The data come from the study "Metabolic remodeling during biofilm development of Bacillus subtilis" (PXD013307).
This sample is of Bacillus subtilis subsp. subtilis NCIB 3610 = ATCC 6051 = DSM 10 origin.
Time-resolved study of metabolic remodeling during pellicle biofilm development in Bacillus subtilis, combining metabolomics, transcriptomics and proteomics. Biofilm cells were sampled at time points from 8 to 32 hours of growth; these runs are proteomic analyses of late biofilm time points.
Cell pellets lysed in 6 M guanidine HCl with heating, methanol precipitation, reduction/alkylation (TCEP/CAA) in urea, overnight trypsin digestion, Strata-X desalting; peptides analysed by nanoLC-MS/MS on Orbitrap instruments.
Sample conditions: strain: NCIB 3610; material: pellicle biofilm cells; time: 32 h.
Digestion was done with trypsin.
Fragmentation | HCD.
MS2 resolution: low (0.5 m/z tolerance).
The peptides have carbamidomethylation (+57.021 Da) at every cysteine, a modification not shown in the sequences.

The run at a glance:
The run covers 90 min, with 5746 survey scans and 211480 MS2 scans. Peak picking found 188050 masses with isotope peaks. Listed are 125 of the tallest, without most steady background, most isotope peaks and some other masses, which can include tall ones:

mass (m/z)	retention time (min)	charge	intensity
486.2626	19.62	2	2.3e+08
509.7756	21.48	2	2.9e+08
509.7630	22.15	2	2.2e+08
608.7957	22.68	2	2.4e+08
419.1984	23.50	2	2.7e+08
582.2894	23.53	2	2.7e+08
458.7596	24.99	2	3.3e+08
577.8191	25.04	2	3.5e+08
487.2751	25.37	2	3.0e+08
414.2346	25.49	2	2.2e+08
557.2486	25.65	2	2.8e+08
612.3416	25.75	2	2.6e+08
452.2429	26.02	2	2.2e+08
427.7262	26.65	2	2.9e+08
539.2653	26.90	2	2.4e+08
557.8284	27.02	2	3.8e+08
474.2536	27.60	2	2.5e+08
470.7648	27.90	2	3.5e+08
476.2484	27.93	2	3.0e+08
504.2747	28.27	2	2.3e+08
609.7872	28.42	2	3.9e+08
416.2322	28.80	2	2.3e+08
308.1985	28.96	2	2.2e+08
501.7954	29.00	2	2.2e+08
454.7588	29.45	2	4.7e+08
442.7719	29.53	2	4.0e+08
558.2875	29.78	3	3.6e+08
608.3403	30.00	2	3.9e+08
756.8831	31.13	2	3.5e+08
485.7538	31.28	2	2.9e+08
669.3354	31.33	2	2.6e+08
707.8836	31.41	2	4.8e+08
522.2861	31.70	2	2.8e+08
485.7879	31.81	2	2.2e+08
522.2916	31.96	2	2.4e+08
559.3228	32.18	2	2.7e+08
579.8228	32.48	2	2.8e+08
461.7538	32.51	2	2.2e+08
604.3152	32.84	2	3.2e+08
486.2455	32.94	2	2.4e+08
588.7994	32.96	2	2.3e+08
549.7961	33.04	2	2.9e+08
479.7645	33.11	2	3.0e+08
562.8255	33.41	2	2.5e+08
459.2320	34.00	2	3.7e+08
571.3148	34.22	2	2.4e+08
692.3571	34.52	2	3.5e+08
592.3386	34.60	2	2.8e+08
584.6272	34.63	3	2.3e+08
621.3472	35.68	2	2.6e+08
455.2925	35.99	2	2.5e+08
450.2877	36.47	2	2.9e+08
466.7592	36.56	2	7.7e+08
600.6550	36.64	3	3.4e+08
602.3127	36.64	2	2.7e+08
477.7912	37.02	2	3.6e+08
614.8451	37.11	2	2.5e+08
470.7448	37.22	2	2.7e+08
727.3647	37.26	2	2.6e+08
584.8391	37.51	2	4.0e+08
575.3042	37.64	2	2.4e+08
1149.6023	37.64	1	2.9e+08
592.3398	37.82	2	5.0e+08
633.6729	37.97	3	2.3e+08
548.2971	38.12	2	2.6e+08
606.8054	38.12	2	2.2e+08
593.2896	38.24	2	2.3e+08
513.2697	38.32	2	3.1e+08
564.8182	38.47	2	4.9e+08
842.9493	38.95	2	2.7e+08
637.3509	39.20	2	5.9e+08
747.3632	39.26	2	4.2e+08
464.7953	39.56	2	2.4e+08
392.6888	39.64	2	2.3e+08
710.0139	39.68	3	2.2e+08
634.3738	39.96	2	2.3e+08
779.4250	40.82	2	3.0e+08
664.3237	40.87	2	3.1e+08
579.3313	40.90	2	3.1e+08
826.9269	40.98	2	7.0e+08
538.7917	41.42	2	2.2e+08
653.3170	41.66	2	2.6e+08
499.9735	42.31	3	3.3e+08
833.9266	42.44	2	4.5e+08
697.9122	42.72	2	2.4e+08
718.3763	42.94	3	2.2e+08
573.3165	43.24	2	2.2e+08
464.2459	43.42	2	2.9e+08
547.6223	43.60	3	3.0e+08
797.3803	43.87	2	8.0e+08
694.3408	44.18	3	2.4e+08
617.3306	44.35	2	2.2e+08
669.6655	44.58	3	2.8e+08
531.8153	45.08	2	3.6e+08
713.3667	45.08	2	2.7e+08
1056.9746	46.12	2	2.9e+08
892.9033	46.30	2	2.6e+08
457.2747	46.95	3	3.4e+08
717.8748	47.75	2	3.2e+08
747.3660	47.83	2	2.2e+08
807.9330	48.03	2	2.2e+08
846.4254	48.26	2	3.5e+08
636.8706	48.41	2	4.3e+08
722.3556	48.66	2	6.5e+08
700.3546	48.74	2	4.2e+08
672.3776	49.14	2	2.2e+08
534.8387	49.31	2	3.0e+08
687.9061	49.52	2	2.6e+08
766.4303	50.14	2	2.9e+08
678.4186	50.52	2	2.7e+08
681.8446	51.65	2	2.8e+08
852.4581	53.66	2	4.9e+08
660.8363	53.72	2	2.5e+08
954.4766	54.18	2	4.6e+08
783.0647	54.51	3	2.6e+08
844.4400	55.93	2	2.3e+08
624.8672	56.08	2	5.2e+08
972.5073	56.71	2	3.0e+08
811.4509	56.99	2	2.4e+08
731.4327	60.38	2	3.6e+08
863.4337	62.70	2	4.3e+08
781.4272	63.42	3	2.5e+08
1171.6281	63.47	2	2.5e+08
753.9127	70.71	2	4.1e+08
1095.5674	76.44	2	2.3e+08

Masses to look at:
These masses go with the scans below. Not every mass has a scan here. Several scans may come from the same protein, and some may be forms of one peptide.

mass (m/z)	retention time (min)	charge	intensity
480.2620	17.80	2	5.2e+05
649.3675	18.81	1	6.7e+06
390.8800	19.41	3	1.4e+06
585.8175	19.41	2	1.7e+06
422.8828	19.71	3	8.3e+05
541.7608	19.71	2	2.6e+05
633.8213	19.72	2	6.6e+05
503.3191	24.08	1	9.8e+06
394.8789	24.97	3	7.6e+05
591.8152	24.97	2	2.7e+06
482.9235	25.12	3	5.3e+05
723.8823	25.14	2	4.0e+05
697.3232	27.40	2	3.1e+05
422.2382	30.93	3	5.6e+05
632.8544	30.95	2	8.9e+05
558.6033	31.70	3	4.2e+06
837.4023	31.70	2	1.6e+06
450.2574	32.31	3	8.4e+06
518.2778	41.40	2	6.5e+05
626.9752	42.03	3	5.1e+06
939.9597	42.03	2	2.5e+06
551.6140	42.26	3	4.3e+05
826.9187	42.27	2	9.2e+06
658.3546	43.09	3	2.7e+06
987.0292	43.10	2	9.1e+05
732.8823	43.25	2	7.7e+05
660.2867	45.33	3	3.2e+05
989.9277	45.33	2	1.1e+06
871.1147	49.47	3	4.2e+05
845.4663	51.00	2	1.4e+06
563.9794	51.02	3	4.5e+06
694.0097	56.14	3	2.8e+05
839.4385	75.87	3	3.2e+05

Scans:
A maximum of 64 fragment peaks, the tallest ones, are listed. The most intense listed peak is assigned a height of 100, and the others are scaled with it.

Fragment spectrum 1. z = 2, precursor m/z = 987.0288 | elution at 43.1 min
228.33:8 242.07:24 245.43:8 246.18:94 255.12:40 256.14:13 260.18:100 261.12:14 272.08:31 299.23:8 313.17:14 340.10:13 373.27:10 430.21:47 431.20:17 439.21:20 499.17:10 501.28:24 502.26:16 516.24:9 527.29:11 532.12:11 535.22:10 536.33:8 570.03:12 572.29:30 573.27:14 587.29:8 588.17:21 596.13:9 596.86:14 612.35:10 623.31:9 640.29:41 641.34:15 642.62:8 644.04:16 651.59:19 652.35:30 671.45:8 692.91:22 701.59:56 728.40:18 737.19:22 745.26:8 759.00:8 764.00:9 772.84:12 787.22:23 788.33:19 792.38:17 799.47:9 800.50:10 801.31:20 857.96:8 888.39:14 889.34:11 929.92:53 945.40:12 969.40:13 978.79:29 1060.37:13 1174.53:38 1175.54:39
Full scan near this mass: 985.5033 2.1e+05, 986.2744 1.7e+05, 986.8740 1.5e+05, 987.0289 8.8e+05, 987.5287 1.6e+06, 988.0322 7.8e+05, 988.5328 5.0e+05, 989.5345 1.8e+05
Fragment annotation: y2 +IK 260.18, y3 +I 373.27, y4 +G 430.21, y5 +A 501.28, y6 +A 572.29, y7 +V 671.45, y8 +Q 799.47, y18 2+ 929.92, b2 +DR 272.08, b5 +PSA 527.29, b6 +I 640.29, b7 +F 787.22, b8 +T 888.39, b9 +G 945.40, b11 +ND 1174.53, b13 2+ +QV 701.59, b2-NH3 255.12, b4-NH3 439.21, b6-NH3 623.31, a5 499.17, a6 612.35, y4 13C 431.20, y6 13C 573.27, b6 13C 641.34
Matches:
- DRPSAIFTGNDQVAAGIIK (prob. 0.99)

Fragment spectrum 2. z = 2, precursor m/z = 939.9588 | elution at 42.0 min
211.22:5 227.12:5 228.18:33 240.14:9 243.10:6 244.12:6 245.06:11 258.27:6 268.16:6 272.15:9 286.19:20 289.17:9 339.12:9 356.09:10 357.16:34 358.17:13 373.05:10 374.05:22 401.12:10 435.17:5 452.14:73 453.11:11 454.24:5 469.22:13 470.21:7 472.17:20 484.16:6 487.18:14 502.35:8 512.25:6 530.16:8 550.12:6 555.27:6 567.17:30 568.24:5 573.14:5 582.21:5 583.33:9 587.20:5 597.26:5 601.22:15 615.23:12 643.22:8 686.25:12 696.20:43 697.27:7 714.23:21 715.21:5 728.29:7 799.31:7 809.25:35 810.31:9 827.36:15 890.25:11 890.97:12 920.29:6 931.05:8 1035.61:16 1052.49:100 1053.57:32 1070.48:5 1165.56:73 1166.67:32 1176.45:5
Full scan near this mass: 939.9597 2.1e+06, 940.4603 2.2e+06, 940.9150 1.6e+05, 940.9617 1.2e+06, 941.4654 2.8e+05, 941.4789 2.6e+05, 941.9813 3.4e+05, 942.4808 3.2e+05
Fragment annotation: y2 +NR 289.17, y3 +Y 452.14, y4 +D 567.17, y5 +E 696.20, y6 +I 809.25, y8 +NE 1052.49, y9 +I 1165.56, b2 +VK 228.18, b3 +E 357.16, b4 +D 472.17, b5 +E 601.22, b6 +L 714.23, b7 +I 827.36, b9 +NE 1070.48, y2-NH3 272.15, y3-NH3 435.17, y4-NH3 550.12, y7-H2O 920.29, b2-NH3 211.22, b3-H2O 339.12, a5 573.14, a6 686.25, a7 799.31, parent-H2O 2+ 931.05, y3 13C 453.11, y4 13C 568.24, b6 13C 715.21, y8 13C 1053.57, y9 13C 1166.67
Matches:
- VKEDELINEIEDYNR (prob. 0.99)

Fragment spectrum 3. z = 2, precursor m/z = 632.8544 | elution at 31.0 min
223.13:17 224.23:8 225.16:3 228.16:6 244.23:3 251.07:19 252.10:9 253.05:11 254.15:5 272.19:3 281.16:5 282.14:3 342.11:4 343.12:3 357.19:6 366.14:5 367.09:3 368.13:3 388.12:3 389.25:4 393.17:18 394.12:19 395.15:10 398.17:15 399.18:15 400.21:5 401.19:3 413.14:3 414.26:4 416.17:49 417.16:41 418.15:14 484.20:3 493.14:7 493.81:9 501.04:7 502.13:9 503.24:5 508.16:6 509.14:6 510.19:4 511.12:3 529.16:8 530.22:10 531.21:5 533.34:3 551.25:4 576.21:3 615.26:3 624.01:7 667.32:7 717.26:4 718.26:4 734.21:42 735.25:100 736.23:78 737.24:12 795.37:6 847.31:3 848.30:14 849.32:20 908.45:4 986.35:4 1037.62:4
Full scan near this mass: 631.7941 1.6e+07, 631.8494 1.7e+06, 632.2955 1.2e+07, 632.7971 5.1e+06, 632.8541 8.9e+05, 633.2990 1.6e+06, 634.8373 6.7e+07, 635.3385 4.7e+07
Fragment annotation: y4 530.22, y5 +H 667.32, y6 +Q 795.37, y6 2+ 398.17, y7 +L 908.45, y8 +E 1037.62, b2 +IN 228.16, b3 +E 357.19, b6 +LQH 735.25, b6-H2O 717.26, b6-NH3 718.26, b7-NH3 847.31
Matches:
- INELQHEILR (prob. 0.98)

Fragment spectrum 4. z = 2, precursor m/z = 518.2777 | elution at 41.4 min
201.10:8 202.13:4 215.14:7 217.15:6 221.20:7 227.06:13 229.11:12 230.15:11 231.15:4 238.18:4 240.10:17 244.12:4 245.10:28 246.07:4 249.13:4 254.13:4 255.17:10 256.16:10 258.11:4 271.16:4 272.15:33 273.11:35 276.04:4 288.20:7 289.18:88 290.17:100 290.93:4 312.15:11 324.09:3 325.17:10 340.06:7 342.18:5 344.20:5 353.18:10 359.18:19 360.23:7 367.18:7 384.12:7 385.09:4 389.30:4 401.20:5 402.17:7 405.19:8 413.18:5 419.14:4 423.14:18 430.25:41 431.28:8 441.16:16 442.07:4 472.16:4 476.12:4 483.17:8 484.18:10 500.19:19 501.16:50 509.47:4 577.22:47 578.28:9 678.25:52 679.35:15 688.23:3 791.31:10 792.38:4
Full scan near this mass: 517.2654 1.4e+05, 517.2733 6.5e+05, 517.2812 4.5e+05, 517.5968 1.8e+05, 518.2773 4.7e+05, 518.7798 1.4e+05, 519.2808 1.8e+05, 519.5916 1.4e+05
Fragment annotation: y2 +LR 288.20, y3 +A 359.18, y4 +A 430.25, y5 +F 577.22, y5 2+ 289.18, y6 +T 678.25, y7 +I 791.31, b2 +ED 245.10, y2-NH3 271.16, y3-NH3 342.18, y4-NH3 413.18, b2-H2O 227.06, b3-H2O 340.06, b4-H2O 441.16, a2 217.15, y4 13C 431.28, b4-H2O 13C 442.07, y5 13C 578.28, y6 13C 679.35, y7 13C 792.38
Matches:
- EDITFAALR (prob. 0.99)

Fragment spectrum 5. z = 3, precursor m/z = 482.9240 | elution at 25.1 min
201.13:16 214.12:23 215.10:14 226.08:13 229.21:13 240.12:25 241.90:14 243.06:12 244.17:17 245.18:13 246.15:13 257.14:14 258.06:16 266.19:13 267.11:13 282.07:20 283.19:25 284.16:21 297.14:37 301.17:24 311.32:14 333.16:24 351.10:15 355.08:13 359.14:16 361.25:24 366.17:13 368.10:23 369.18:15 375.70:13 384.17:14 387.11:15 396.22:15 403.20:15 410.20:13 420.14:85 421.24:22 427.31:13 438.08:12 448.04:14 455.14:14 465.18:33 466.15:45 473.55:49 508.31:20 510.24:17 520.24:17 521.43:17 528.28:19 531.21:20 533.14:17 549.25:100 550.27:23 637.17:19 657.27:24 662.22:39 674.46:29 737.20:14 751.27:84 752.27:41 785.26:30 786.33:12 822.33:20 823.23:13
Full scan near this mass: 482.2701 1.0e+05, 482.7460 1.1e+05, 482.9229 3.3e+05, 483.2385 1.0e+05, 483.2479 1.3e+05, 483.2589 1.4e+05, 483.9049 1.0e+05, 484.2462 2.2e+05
Fragment annotation: y2 +AR 246.15, y3 +S 333.16, y4 +S 420.14, y5 +E 549.25, y6 +L 662.22, b2 +KQ 257.14, b4 2+ +GL 214.12, b5 +T 528.28, b6 +E 657.27, b7 +Q 785.26, y5-H2O 531.21, b4-NH3 410.20, b5-H2O 510.24, y4 13C 421.24, y5 13C 550.27, b7 13C 786.33
Matches:
- KQGLTEQLESSAR (prob. 0.99)

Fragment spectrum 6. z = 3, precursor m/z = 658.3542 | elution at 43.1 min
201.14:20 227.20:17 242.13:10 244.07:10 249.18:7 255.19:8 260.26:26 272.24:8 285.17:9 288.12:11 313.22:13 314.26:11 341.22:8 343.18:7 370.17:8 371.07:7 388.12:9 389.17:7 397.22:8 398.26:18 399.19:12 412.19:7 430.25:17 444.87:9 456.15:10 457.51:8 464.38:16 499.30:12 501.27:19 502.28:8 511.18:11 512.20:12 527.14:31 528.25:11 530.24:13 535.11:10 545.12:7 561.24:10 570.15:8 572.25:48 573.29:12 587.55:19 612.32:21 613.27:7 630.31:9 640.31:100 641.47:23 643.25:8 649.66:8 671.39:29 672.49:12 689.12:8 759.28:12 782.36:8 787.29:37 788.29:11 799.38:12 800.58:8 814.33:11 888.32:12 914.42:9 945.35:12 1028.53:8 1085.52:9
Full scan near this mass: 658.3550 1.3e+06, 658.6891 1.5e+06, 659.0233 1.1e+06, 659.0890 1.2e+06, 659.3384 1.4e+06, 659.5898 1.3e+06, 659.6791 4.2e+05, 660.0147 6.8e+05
The same neutral mass as scan 1, in a different charge state and at about the same time. Shared peaks include scan 1's b7, b8, b9, y4, y5, y6, y7 and y8.
Fragment annotation: y4 430.25, y5 +A 501.27, y6 +A 572.25, y7 +V 671.39, y8 +Q 799.38, y9 +D 914.42, y9 2+ 457.51, y10 +N 1028.53, y11 +G 1085.52, b4 456.15, b5 +A 527.14, b6 +I 640.31, b7 +F 787.29, b8 +T 888.32, b8 2+ 444.87, b9 +G 945.35, b10 2+ +N 530.24, y4-H2O 412.19, y8-NH3 782.36, a2 244.07, a3 341.22, y15 2+ or a7 759.28, y5 13C 502.28, b5 13C 528.25, y6 13C 573.29, b6 13C 641.47, y7 13C 672.49, b7 13C 788.29
Matches:
- DRPSAIFTGNDQVAAGIIK (prob. 0.99)

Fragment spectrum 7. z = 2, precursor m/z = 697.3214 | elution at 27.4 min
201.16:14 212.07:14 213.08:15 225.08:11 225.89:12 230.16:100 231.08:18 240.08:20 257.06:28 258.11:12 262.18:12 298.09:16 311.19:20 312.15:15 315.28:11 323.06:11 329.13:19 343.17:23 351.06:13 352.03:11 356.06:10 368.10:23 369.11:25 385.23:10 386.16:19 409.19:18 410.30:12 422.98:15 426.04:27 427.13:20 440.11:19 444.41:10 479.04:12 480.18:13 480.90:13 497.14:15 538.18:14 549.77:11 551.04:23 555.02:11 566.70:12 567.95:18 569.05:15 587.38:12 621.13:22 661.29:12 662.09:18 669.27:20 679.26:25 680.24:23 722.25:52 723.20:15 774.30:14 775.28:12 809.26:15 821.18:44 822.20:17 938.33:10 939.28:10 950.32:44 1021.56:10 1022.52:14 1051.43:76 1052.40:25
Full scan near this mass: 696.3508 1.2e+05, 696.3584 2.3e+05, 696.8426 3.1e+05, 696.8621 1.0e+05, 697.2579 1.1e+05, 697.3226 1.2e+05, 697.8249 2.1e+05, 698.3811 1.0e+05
Fragment annotation: y5 621.13, y6 +T 722.25, y7 +V 821.18, y8 +E 950.32, y9 +T 1051.43, b2 +DN 230.16, b3 +I 343.17, y3-H2O 329.13, b2-H2O 212.07, b2-NH3 213.08, b4-H2O 426.04, y6 13C 723.20, y7 13C 822.20, y9 13C 1052.40
Matches:
- DNITEVTNCATR (prob. 0.99)

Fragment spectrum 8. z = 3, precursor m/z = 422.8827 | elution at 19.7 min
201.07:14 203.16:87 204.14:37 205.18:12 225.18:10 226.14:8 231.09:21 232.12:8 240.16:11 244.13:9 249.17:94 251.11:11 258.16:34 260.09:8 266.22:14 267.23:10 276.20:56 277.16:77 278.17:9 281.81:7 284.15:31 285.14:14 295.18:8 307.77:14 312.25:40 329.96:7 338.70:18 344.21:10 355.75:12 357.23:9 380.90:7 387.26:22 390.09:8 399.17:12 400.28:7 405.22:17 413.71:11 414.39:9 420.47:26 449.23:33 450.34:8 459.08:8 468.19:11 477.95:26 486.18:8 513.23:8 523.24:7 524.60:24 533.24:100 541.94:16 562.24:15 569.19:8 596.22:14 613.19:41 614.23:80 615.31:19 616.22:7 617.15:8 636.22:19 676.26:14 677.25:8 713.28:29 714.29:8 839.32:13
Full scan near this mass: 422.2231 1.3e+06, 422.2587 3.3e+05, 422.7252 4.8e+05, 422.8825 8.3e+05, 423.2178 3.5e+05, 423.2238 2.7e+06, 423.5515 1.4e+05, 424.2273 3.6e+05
Fragment annotation: y2 +HR 312.25, y3 +H 449.23, y4 +L 562.24, y4 2+ 281.81, y5 +N 676.26, y5 2+ 338.70, y6 +Y 839.32, y6 2+ 420.47, y7 2+ +D 477.95, y8 2+ +Q 541.94, b3-H2O or y2-NH3 295.18, y3 13C 450.34, y5 13C 677.25
Matches:
- ALQDYNLHHR (prob. 0.99)

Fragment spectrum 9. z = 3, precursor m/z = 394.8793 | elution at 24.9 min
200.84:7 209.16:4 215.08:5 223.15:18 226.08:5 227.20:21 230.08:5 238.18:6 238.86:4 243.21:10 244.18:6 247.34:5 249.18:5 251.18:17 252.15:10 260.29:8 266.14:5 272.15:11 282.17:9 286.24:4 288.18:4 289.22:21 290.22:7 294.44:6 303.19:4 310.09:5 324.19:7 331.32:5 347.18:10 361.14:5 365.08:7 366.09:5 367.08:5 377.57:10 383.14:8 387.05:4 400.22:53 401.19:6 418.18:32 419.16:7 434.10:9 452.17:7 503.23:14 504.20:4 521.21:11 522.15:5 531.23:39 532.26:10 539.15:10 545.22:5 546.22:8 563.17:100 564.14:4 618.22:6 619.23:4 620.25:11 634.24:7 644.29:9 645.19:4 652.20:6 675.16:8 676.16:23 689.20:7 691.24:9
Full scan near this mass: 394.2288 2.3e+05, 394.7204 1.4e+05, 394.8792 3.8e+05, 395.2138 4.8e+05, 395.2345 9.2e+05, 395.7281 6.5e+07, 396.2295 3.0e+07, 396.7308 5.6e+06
Fragment annotation: y2 +NR 289.22, y3 +E 418.18, y4 +L 531.23, y5 +L 644.29, b2 +HI 251.18, b3 +N 365.08, b4 +S 452.17, b5 +S 539.15, b7 2+ +LL 383.14, y2-NH3 272.15, b3-H2O 347.18, b4-H2O 434.10, b5-H2O 521.21, a2 223.15, y3 13C 419.16, b5-H2O 13C 522.15, y4 13C 532.26, y5 13C 645.19
Matches:
- HINSSLLENR (prob. 0.99)

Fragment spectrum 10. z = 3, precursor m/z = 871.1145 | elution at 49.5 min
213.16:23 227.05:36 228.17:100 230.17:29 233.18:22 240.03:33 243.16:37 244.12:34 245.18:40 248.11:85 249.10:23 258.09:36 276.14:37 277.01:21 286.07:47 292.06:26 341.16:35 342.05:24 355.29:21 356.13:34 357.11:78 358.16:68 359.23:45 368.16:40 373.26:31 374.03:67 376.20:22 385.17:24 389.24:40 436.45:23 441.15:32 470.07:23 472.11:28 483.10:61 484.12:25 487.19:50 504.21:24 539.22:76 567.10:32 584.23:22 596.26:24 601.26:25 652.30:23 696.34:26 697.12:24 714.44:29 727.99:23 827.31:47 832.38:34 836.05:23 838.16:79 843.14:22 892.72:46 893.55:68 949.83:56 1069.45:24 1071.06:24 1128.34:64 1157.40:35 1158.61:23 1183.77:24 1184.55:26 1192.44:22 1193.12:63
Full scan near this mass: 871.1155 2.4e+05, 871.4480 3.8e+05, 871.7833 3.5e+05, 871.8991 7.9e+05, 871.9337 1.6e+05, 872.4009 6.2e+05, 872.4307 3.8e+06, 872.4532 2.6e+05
Relative to scan 2, the neutral mass is about 732.42 Da heavier. Recurring here: that scan's b2, b3, b4, b5 and b7. Moved by the same mass: scan 2's y3 to 1184.55 (y9 here).
Fragment annotation: y2 +TK 248.11, y3 +Q 376.20, y4 +Y 539.22, y5 +I 652.30, y9 1184.55, y13 2+ 836.05, y14 2+ +N 892.72, y15 2+ +I 949.83, y18 2+ +DEL 1128.34, y19 2+ +E 1192.44, y20 3+ +K 838.16, b2 +VK 228.17, b3 +E 357.11, b4 +D 472.11, b5 +E 601.26, b7 +LI 827.31, y2-H2O 230.17, b5-NH3 584.23, b6-H2O 696.34, b12 2+ or b6 714.44
Matches:
- VKEDELINEIEDYNRVIYQTK (prob. 0.99)

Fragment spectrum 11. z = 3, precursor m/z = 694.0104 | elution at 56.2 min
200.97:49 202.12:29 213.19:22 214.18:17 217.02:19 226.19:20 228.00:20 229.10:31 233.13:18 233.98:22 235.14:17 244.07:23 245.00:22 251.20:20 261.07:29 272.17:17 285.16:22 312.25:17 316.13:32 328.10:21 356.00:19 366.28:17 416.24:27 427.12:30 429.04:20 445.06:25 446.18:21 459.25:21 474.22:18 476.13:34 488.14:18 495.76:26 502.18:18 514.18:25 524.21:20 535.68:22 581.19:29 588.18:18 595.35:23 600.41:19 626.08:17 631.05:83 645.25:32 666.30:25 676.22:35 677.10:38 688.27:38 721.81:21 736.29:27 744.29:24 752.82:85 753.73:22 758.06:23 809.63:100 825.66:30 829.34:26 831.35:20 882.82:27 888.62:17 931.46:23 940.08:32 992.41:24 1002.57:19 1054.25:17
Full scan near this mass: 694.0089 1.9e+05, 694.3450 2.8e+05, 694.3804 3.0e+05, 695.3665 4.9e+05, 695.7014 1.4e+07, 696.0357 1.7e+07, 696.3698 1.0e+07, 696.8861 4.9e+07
Fragment annotation: y3 +QRR 459.25, y4 +E 588.18, y10 2+ 631.05, y12 2+ +ED 752.82, y13 2+ +I 809.63, y14 2+ +F 882.82, y15 2+ +N 940.08, b3 +SNN 316.13, y6-NH3 831.35
Matches:
- SNNFIEDISIVMEEQRR (prob. 0.99)

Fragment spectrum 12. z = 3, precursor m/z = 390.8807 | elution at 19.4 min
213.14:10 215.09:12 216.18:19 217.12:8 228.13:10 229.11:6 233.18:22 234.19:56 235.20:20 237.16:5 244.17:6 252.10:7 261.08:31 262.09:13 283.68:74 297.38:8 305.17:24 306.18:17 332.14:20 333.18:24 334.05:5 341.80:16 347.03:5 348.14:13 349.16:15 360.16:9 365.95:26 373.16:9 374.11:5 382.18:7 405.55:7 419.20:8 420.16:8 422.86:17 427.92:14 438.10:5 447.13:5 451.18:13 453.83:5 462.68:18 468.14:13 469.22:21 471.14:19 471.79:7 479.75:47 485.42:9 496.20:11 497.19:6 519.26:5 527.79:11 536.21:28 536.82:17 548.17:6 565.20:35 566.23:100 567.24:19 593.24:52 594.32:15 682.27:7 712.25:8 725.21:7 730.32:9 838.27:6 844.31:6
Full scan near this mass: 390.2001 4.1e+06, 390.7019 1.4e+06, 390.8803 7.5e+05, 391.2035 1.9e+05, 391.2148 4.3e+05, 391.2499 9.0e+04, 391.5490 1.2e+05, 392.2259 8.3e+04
Fragment annotation: y2 +SK 234.19, y3 +V 333.18, y4 +Y 496.20, y5 +P 593.24, y5 2+ 297.38, y6 +H 730.32, y6 2+ 365.95, y7 +N 844.31, y7 2+ 422.86, y8 2+ +N 479.75, y9 2+ +L 536.21, b2 +VL 213.14, b7 838.27, b8 2+ +V 469.22, y2-H2O 216.18, y5 13C 594.32
Matches:
- VLNNHPYVSK (prob. 0.99)

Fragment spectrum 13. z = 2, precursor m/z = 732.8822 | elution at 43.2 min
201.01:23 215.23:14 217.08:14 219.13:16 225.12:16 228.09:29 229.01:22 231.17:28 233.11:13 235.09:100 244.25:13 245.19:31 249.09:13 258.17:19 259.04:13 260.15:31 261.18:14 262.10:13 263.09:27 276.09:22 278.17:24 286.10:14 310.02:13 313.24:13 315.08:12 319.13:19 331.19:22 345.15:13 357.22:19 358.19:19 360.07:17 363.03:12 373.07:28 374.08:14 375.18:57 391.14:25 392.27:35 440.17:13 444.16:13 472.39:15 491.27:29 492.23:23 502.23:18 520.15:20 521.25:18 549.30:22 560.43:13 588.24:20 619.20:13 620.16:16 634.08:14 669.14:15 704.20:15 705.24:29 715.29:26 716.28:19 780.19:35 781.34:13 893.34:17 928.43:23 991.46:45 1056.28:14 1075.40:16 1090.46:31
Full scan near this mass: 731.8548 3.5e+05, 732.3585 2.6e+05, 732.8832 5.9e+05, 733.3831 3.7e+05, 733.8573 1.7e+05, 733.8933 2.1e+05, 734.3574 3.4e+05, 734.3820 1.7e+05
Fragment annotation: y2 +LK 260.15, y4 +EI 502.23, y8 991.46, y9 +V 1090.46, b2 +NL 228.09, b3 +F 375.18, b3-H2O 357.22, b9-NH3 1075.40
Matches:
- NLFVCNSQEILK (prob. 0.99)

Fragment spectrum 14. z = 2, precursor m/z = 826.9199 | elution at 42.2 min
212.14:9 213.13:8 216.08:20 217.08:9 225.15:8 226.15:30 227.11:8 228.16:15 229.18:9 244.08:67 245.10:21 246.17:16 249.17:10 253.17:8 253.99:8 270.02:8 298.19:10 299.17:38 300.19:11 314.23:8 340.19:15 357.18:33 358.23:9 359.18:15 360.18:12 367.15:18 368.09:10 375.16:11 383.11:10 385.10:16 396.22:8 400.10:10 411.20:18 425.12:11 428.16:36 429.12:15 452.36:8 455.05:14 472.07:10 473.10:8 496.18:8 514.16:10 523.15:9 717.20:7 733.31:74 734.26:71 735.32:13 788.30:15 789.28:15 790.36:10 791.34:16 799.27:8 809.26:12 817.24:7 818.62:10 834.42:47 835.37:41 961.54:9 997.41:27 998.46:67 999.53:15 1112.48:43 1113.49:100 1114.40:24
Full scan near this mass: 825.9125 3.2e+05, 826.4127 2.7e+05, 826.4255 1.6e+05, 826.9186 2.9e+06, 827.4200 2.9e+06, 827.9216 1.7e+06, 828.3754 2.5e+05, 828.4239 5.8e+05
Fragment annotation: y3 +LAR 359.18, y6 +PNY 733.31, y7 +T 834.42, y8 +Y 997.41, y9 +D 1112.48, b3 +AIN 299.17, b4 +E 428.16, y2-H2O 228.16, y7-NH3 817.24, b4-NH3 411.20, b5-H2O 523.15, b10-H2O 1113.49, a4 400.10, y13 2+ or a7 791.34, b4 13C 429.12, b10-H2O 13C 1114.40
Matches:
- AINELDYTPNYLAR (prob. 0.99)

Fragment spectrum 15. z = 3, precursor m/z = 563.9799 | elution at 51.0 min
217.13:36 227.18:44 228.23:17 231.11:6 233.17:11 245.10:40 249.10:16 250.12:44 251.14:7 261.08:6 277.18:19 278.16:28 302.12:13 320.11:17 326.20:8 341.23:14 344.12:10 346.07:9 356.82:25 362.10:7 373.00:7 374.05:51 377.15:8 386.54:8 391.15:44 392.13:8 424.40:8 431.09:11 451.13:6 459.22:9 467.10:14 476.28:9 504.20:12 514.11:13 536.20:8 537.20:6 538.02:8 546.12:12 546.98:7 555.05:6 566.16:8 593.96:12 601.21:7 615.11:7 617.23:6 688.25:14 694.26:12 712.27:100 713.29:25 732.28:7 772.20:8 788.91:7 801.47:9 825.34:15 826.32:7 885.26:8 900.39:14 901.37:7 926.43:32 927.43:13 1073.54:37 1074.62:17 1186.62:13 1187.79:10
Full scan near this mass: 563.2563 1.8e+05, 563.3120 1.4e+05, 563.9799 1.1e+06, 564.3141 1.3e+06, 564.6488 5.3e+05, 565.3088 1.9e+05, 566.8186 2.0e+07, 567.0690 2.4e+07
Fragment annotation: y3 +TEK 377.15, y4 +H 514.11, y5 +T 615.11, y6 +P 712.27, y6 2+ 356.82, y7 +L 825.34, y8 +T 926.43, y9 +F 1073.54, y10 +L 1186.62, y10 2+ 593.96, y12 2+ +NY 732.28, y13 2+ +L 788.91, b2 +LL 227.18, b3 +N 341.23, b4 +Y 504.20, b5 +L 617.23, b13 2+ 772.20, y6-H2O 694.26, b7-H2O 2+ 424.40, a4 476.28, y6 13C 713.29, y7 13C 826.32, y8 13C 927.43, y9 13C 1074.62, y10 13C 1187.79
Matches:
- LLNYLFTLPTHTEK (prob. 0.99)

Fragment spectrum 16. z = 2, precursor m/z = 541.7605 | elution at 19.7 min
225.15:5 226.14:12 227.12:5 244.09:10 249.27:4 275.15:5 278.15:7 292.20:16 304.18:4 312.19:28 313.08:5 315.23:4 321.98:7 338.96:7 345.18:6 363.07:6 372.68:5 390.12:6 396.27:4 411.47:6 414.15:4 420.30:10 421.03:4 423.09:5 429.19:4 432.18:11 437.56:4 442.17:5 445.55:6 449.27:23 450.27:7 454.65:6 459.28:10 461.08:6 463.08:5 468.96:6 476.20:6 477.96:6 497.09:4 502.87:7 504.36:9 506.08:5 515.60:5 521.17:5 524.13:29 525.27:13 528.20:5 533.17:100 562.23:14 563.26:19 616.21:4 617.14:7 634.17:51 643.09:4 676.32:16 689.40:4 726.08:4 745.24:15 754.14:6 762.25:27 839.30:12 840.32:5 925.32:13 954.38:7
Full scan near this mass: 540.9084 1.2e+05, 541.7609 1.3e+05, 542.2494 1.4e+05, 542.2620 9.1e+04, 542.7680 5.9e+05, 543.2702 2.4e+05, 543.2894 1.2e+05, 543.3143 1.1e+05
Compared with scan 8, the neutral mass is about 184.12 Da lighter. The two peak together, so the shorter may have broken off the longer in the ion source. The peaks in common include that scan's y2, y3, y4, y5, y6 and y6 2+.
Fragment annotation: y2 +HR 312.19, y3 +H 449.27, y4 +L 562.23, y5 +N 676.32, y6 +Y 839.30, y6 2+ 420.30, y7 +D 954.38, b2 +QD 244.09, b4 +YN 521.17, b5 +L 634.17, y3-NH3 432.18, b2-H2O 226.14, b3-NH3 390.12, b5-H2O 616.21, b5-NH3 617.14, parent-H2O 2+ 533.17, y3 13C 450.27, y6 13C 840.32
Matches:
- QDYNLHHR (prob. 0.99)

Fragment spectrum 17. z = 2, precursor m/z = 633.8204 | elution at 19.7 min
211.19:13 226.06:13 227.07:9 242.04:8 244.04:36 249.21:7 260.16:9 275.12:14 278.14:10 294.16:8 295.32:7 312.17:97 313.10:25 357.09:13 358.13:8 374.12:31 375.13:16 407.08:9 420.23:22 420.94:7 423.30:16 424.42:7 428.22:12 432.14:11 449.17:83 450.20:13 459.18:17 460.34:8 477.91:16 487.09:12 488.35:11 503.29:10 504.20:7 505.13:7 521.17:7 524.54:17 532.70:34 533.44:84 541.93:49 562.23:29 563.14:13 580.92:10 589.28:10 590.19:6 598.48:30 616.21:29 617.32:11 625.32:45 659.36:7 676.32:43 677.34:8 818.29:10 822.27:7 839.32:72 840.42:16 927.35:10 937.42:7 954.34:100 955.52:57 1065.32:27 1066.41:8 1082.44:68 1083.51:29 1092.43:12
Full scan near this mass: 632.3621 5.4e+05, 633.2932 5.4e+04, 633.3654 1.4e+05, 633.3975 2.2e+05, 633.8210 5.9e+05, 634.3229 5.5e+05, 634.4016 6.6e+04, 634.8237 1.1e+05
The same neutral mass as scan 8, in a different charge state and at about the same time. Shared peaks include scan 8's y2, y3, y4, y5, y6, y6 2+, y7 2+ and y8 2+.
Fragment annotation: y2 +HR 312.17, y3 +H 449.17, y4 +L 562.23, y5 +N 676.32, y6 +Y 839.32, y6 2+ 420.23, y7 +D 954.34, y7 2+ 477.91, y8 +Q 1082.44, y8 2+ 541.93, y9 2+ +L 598.48, b3 +ALQ 313.10, b4 +D 428.22, b7 +YNL 818.29, b9 +HH 1092.43, y2-H2O 294.16, y3-NH3 432.14, y5-NH3 659.36, y6-NH3 822.27, a8 927.35, y3 13C 450.20, y4 13C 563.14, y6 13C 840.42, y7 13C 955.52, y8 13C 1083.51
Matches:
- ALQDYNLHHR (prob. 0.99)

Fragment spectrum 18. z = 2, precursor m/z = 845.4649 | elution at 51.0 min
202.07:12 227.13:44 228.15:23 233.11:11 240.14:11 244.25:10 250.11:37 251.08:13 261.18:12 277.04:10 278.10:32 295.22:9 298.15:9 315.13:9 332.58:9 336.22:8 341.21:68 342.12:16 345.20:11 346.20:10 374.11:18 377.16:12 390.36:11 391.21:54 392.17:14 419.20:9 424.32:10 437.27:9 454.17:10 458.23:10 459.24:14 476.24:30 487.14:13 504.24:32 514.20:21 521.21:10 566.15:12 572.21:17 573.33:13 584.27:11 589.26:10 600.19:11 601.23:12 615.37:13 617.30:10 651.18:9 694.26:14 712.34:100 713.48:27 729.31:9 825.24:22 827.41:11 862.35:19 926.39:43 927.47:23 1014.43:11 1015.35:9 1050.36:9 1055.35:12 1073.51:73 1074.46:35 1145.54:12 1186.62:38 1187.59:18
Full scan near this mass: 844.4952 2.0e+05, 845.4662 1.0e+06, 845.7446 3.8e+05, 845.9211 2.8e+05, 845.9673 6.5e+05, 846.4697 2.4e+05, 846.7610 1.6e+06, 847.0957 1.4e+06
Same neutral mass as scan 15, at another charge and at about the same time. Recurring here: that scan's b5, y3, y4, y5, y6, y8, y9 and y10.
Fragment annotation: y3 +TEK 377.16, y4 +H 514.20, y5 +T 615.37, y6 +P 712.34, y8 +TL 926.39, y9 +F 1073.51, y10 +L 1186.62, b2 +LL 227.13, b3 +N 341.21, b4 +Y 504.24, b5 +L 617.30, y6-H2O 694.26, b4-NH3 487.14, a4 476.24, a5 589.26, y6 13C 713.48, y8 13C 927.47, y9 13C 1074.46, y10 13C 1187.59
Matches:
- LLNYLFTLPTHTEK (prob. 0.99)

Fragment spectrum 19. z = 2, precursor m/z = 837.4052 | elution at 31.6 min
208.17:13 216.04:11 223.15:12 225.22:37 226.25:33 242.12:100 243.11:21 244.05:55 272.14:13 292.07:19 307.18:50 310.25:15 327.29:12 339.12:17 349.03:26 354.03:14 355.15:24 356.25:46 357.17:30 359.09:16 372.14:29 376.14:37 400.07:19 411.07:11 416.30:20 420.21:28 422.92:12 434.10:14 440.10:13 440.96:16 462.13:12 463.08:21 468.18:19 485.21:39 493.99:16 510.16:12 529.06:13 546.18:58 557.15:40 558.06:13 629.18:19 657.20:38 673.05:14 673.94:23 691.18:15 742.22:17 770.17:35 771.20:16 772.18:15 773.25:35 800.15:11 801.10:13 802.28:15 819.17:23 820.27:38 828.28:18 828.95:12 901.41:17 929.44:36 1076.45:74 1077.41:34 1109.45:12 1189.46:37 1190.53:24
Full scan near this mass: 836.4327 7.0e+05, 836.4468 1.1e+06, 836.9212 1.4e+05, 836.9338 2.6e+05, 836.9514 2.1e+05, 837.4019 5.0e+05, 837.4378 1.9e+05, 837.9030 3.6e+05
Fragment annotation: y2 +CK 307.18, y3 +I 420.21, y4 +H 557.15, y6 +NE 800.15, y7 +E 929.44, y8 +F 1076.45, y9 +I 1189.46, b2 +IQ 242.12, b3 +N 356.25, b4 +E 485.21, b2-NH3 225.22, b3-NH3 339.12, b4-NH3 468.18, parent-H2O 2+ 828.28, y4 13C 558.06, y8 13C 1077.41, y9 13C 1190.53
Matches:
- IQNEIFENEHICK (prob. 0.99)

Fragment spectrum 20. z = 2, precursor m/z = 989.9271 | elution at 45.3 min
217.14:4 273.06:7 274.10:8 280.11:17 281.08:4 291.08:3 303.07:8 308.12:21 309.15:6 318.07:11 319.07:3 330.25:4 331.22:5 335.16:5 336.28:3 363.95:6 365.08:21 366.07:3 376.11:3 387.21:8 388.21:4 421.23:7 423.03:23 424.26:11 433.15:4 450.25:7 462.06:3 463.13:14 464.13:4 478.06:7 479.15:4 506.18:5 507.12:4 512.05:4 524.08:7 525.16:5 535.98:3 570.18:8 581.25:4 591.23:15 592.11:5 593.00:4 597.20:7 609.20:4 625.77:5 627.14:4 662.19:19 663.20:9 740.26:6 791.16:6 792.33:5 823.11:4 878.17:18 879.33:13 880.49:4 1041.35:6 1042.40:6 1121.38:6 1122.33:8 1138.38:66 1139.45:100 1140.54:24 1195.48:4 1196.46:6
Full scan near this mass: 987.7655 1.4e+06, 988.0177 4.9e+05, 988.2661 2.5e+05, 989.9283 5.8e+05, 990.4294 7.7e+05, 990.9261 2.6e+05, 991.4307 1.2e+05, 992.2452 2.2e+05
Fragment annotation: y2 +QR 303.07, y3 +C 463.13, y4 +Q 591.23, y5 +A 662.19, y6 +E 791.16, y7 +S 878.17, y8 +Y 1041.35, y9 +P 1138.38, b3 +IGF 318.07, b4 +C 478.06, b6 +FD 740.26, y9-NH3 1121.38, a5 597.20, y3 13C 464.13, y4 13C 592.11, y5 13C 663.20, y7 13C 879.33
Matches:
- IGFCFDTPYSEAQCQR (prob. 0.99)

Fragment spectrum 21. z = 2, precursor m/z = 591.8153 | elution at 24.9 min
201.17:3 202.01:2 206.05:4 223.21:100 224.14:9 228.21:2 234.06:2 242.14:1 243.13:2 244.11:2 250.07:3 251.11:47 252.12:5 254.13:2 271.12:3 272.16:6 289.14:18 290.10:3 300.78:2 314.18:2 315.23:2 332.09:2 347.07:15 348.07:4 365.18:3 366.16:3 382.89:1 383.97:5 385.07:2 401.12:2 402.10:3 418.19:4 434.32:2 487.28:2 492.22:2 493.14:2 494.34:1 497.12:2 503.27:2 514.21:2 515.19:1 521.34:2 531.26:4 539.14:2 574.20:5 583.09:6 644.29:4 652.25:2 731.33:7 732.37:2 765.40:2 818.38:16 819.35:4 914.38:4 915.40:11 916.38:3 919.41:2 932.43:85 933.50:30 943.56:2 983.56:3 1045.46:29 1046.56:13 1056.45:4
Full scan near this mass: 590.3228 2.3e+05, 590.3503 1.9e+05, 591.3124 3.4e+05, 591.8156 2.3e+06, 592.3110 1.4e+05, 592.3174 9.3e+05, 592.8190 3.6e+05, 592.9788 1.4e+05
Same neutral mass as scan 9, in a different charge state and at about the same time. Shared peaks include that scan's b2, b3, y2, y3, y4 and y5.
Fragment annotation: y2 +NR 289.14, y3 +E 418.19, y4 +L 531.26, y5 +L 644.29, y6 +S 731.33, y6 2+ 366.16, y7 +S 818.38, y8 +N 932.43, y9 +I 1045.46, b2 +HI 251.11, b3 +N 365.18, b6 +SSL 652.25, b7 +L 765.40, y2-H2O 271.12, y2-NH3 272.16, y8-H2O 914.38, y8-NH3 915.40, b3-H2O 347.07, a2 223.21, y6 13C 732.37, y7 13C 819.35, y8-NH3 13C 916.38, y8 13C 933.50, y9 13C 1046.56
Matches:
- HINSSLLENR (prob. 0.99)

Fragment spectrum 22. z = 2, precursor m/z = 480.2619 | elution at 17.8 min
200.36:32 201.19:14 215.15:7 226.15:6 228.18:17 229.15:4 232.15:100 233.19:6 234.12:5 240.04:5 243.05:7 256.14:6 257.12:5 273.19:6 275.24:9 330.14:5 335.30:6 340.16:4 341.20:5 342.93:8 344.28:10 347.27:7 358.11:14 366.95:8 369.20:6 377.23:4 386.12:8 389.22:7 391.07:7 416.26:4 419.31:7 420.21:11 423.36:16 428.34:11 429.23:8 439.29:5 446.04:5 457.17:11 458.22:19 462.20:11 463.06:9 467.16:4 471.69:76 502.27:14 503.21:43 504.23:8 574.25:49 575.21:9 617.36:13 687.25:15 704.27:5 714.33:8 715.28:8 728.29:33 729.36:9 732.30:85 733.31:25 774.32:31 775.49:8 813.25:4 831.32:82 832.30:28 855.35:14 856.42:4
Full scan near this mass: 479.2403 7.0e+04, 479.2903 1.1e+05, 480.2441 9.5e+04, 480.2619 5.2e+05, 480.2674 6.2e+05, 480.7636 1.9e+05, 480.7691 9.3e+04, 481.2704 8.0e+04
Fragment annotation: y2 +KK 275.24, y3 +N 389.22, y4 +L 502.27, y5 +D 617.36, y6 +D 732.30, y6 2+ 366.95, y7 2+ +I 423.36, b2 +NI 228.18, b4 +DD 458.22, y6-H2O 714.33, y6-NH3 715.28, a2 200.36, parent-H2O 2+ 471.69, y6 13C 733.31
Matches:
- NIDDLNKK (prob. 0.99)

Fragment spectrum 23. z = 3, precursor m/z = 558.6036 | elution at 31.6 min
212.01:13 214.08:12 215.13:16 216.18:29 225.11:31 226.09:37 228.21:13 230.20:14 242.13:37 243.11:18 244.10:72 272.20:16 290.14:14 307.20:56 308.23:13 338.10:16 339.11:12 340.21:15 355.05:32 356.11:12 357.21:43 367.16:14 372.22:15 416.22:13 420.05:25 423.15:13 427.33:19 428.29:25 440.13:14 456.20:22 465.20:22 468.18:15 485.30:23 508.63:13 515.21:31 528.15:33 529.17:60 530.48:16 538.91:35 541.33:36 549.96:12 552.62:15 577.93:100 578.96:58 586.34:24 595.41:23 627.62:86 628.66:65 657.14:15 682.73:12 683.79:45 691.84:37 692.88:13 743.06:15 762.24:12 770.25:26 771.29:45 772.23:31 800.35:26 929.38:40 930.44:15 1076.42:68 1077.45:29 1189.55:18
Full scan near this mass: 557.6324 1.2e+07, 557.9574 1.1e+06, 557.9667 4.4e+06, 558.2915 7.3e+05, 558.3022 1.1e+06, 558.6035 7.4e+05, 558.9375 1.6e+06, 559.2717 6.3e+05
Same neutral mass as scan 19, at another charge and at about the same time. Recurring here: that scan's b2, b4, y2, y6, y7, y8 and y9.
Fragment annotation: y2 +CK 307.20, y6 800.35, y7 +E 929.38, y7 2+ 465.20, y8 +F 1076.42, y8 2+ 538.91, y9 +I 1189.55, y9 2+ 595.41, b2 +IQ 242.13, b4 +NE 485.30, b10 2+ 627.62, y2-NH3 290.14, y7-H2O 2+ 456.20, y9-H2O 2+ 586.34, b2-NH3 225.11, b3-H2O 338.10, b4-NH3 468.18, a2 214.08, parent-H2O 3+ 552.62, y7 13C 930.44, y8 13C 1077.45
Matches:
- IQNEIFENEHICK (prob. 0.99)

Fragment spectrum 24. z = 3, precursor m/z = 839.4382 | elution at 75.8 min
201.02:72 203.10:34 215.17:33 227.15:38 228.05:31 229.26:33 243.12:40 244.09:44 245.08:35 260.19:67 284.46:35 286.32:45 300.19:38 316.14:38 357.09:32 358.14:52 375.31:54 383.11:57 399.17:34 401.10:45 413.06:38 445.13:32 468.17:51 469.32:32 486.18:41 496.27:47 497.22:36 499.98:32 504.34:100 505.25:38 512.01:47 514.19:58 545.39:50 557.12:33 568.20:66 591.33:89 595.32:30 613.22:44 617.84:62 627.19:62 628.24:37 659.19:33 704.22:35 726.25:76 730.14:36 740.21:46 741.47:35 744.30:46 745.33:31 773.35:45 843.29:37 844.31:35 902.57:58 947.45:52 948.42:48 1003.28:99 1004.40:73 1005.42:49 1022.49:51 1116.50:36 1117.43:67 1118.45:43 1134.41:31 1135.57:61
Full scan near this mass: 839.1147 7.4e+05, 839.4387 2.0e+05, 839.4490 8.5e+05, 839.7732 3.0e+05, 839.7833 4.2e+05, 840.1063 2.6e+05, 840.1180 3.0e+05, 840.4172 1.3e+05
Fragment annotation: y2 +LK 260.19, y4 +PF 504.34, y5 +S 591.33, y8 +DQI 947.45, b4 401.10, b5 +I 514.19, a3 316.14, y4 13C 505.25
Matches:
- EVDGIILGTLENEWDQISPFLK (prob. 0.90)

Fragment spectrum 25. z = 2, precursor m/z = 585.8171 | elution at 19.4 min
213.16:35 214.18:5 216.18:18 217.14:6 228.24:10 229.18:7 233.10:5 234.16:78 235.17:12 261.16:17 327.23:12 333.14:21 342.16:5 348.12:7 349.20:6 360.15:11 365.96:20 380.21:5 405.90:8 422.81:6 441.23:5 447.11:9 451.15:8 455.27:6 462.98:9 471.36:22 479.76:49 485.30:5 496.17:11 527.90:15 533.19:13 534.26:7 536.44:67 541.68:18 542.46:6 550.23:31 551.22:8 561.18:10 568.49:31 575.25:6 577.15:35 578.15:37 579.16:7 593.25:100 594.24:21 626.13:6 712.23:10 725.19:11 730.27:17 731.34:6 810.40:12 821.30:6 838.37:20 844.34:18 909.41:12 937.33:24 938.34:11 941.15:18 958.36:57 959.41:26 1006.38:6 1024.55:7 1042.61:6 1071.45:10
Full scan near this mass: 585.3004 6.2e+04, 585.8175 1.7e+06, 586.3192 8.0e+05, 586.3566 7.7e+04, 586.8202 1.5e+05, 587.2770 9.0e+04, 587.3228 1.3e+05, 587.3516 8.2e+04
Same neutral mass as scan 12, at another charge and at about the same time. The peaks in common include scan 12's y3, y4, y5, y6, y7, y7 2+, y8 2+ and y9 2+.
Fragment annotation: y2 +SK 234.16, y3 +V 333.14, y4 +Y 496.17, y5 +P 593.25, y6 +H 730.27, y7 +N 844.34, y7 2+ 422.81, y8 +N 958.36, y8 2+ 479.76, y9 +L 1071.45, y9 2+ 536.44, b2 +VL 213.16, b3 +N 327.23, b4 +N 441.23, b5 +H 578.15, b7 +PY 838.37, b8 +V 937.33, b9 +S 1024.55, y5-H2O 575.25, b5-NH3 561.18, b7-NH3 821.30, b9-H2O 1006.38, a7 810.40, a8 909.41, parent-H2O 2+ 577.15, b5 13C 579.16, y5 13C 594.24, y6 13C 731.34, b8 13C 938.34, y8 13C 959.41
Matches:
- VLNNHPYVSK (prob. 0.99)

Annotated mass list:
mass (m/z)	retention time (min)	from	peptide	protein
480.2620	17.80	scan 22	NIDDLNKK	yydD
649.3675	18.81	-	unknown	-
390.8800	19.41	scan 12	VLNNHPYVSK	ntdR
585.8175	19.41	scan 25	VLNNHPYVSK	ntdR
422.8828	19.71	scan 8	ALQDYNLHHR	ntdR
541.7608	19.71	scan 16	QDYNLHHR	ntdR
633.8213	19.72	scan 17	ALQDYNLHHR	ntdR
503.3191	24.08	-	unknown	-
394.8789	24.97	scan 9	HINSSLLENR	yydD
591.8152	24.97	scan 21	HINSSLLENR	yydD
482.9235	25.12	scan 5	KQGLTEQLESSAR	yydD
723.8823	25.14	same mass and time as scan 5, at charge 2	KQGLTEQLESSAR	yydD
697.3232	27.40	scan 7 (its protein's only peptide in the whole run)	DNITEVTNCATR	malP (rests on one peptide)
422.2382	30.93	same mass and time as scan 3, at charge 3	INELQHEILR	yydD
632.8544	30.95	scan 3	INELQHEILR	yydD
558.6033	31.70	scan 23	IQNEIFENEHICK	yydD
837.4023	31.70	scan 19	IQNEIFENEHICK	yydD
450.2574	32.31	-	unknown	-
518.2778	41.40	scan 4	EDITFAALR	yydD
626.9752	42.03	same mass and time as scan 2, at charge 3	VKEDELINEIEDYNR	yydD
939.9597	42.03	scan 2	VKEDELINEIEDYNR	yydD
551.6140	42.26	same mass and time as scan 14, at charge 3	AINELDYTPNYLAR	ntdR
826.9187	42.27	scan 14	AINELDYTPNYLAR	ntdR
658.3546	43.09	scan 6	DRPSAIFTGNDQVAAGIIK	ntdR
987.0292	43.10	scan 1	DRPSAIFTGNDQVAAGIIK	ntdR
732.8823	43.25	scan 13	NLFVCNSQEILK	yydD
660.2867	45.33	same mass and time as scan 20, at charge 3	IGFCFDTPYSEAQCQR	ntdR
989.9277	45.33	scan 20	IGFCFDTPYSEAQCQR	ntdR
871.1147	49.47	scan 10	VKEDELINEIEDYNRVIYQTK	yydD
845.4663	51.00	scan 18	LLNYLFTLPTHTEK	yydD
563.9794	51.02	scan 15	LLNYLFTLPTHTEK	yydD
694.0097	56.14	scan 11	SNNFIEDISIVMEEQRR	yydD
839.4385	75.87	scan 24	EVDGIILGTLENEWDQISPFLK	ntdR

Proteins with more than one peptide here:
- Scans 1, 6, 8, 12, 14, 16, 17, 20, 24 and 25: 7 peptides of NTD biosynthesis operon regulator NtdR (ntdR, O07567). These scans cover residues 21-30, 39-52, 115-136, 178-193, 200-209 and 235-253 of its 329 residues.
- Scans 2, 3, 4, 5, 9, 10, 11, 13, 15, 18, 19, 21, 22 and 23: 11 peptides of Uncharacterized protein YydD (yydD, Q45598). These scans cover residues 8-19, 139-147, 174-187, 218-238, 260-272, 277-284, 349-361, 365-381, 406-415 and 531-540 of its 586 residues.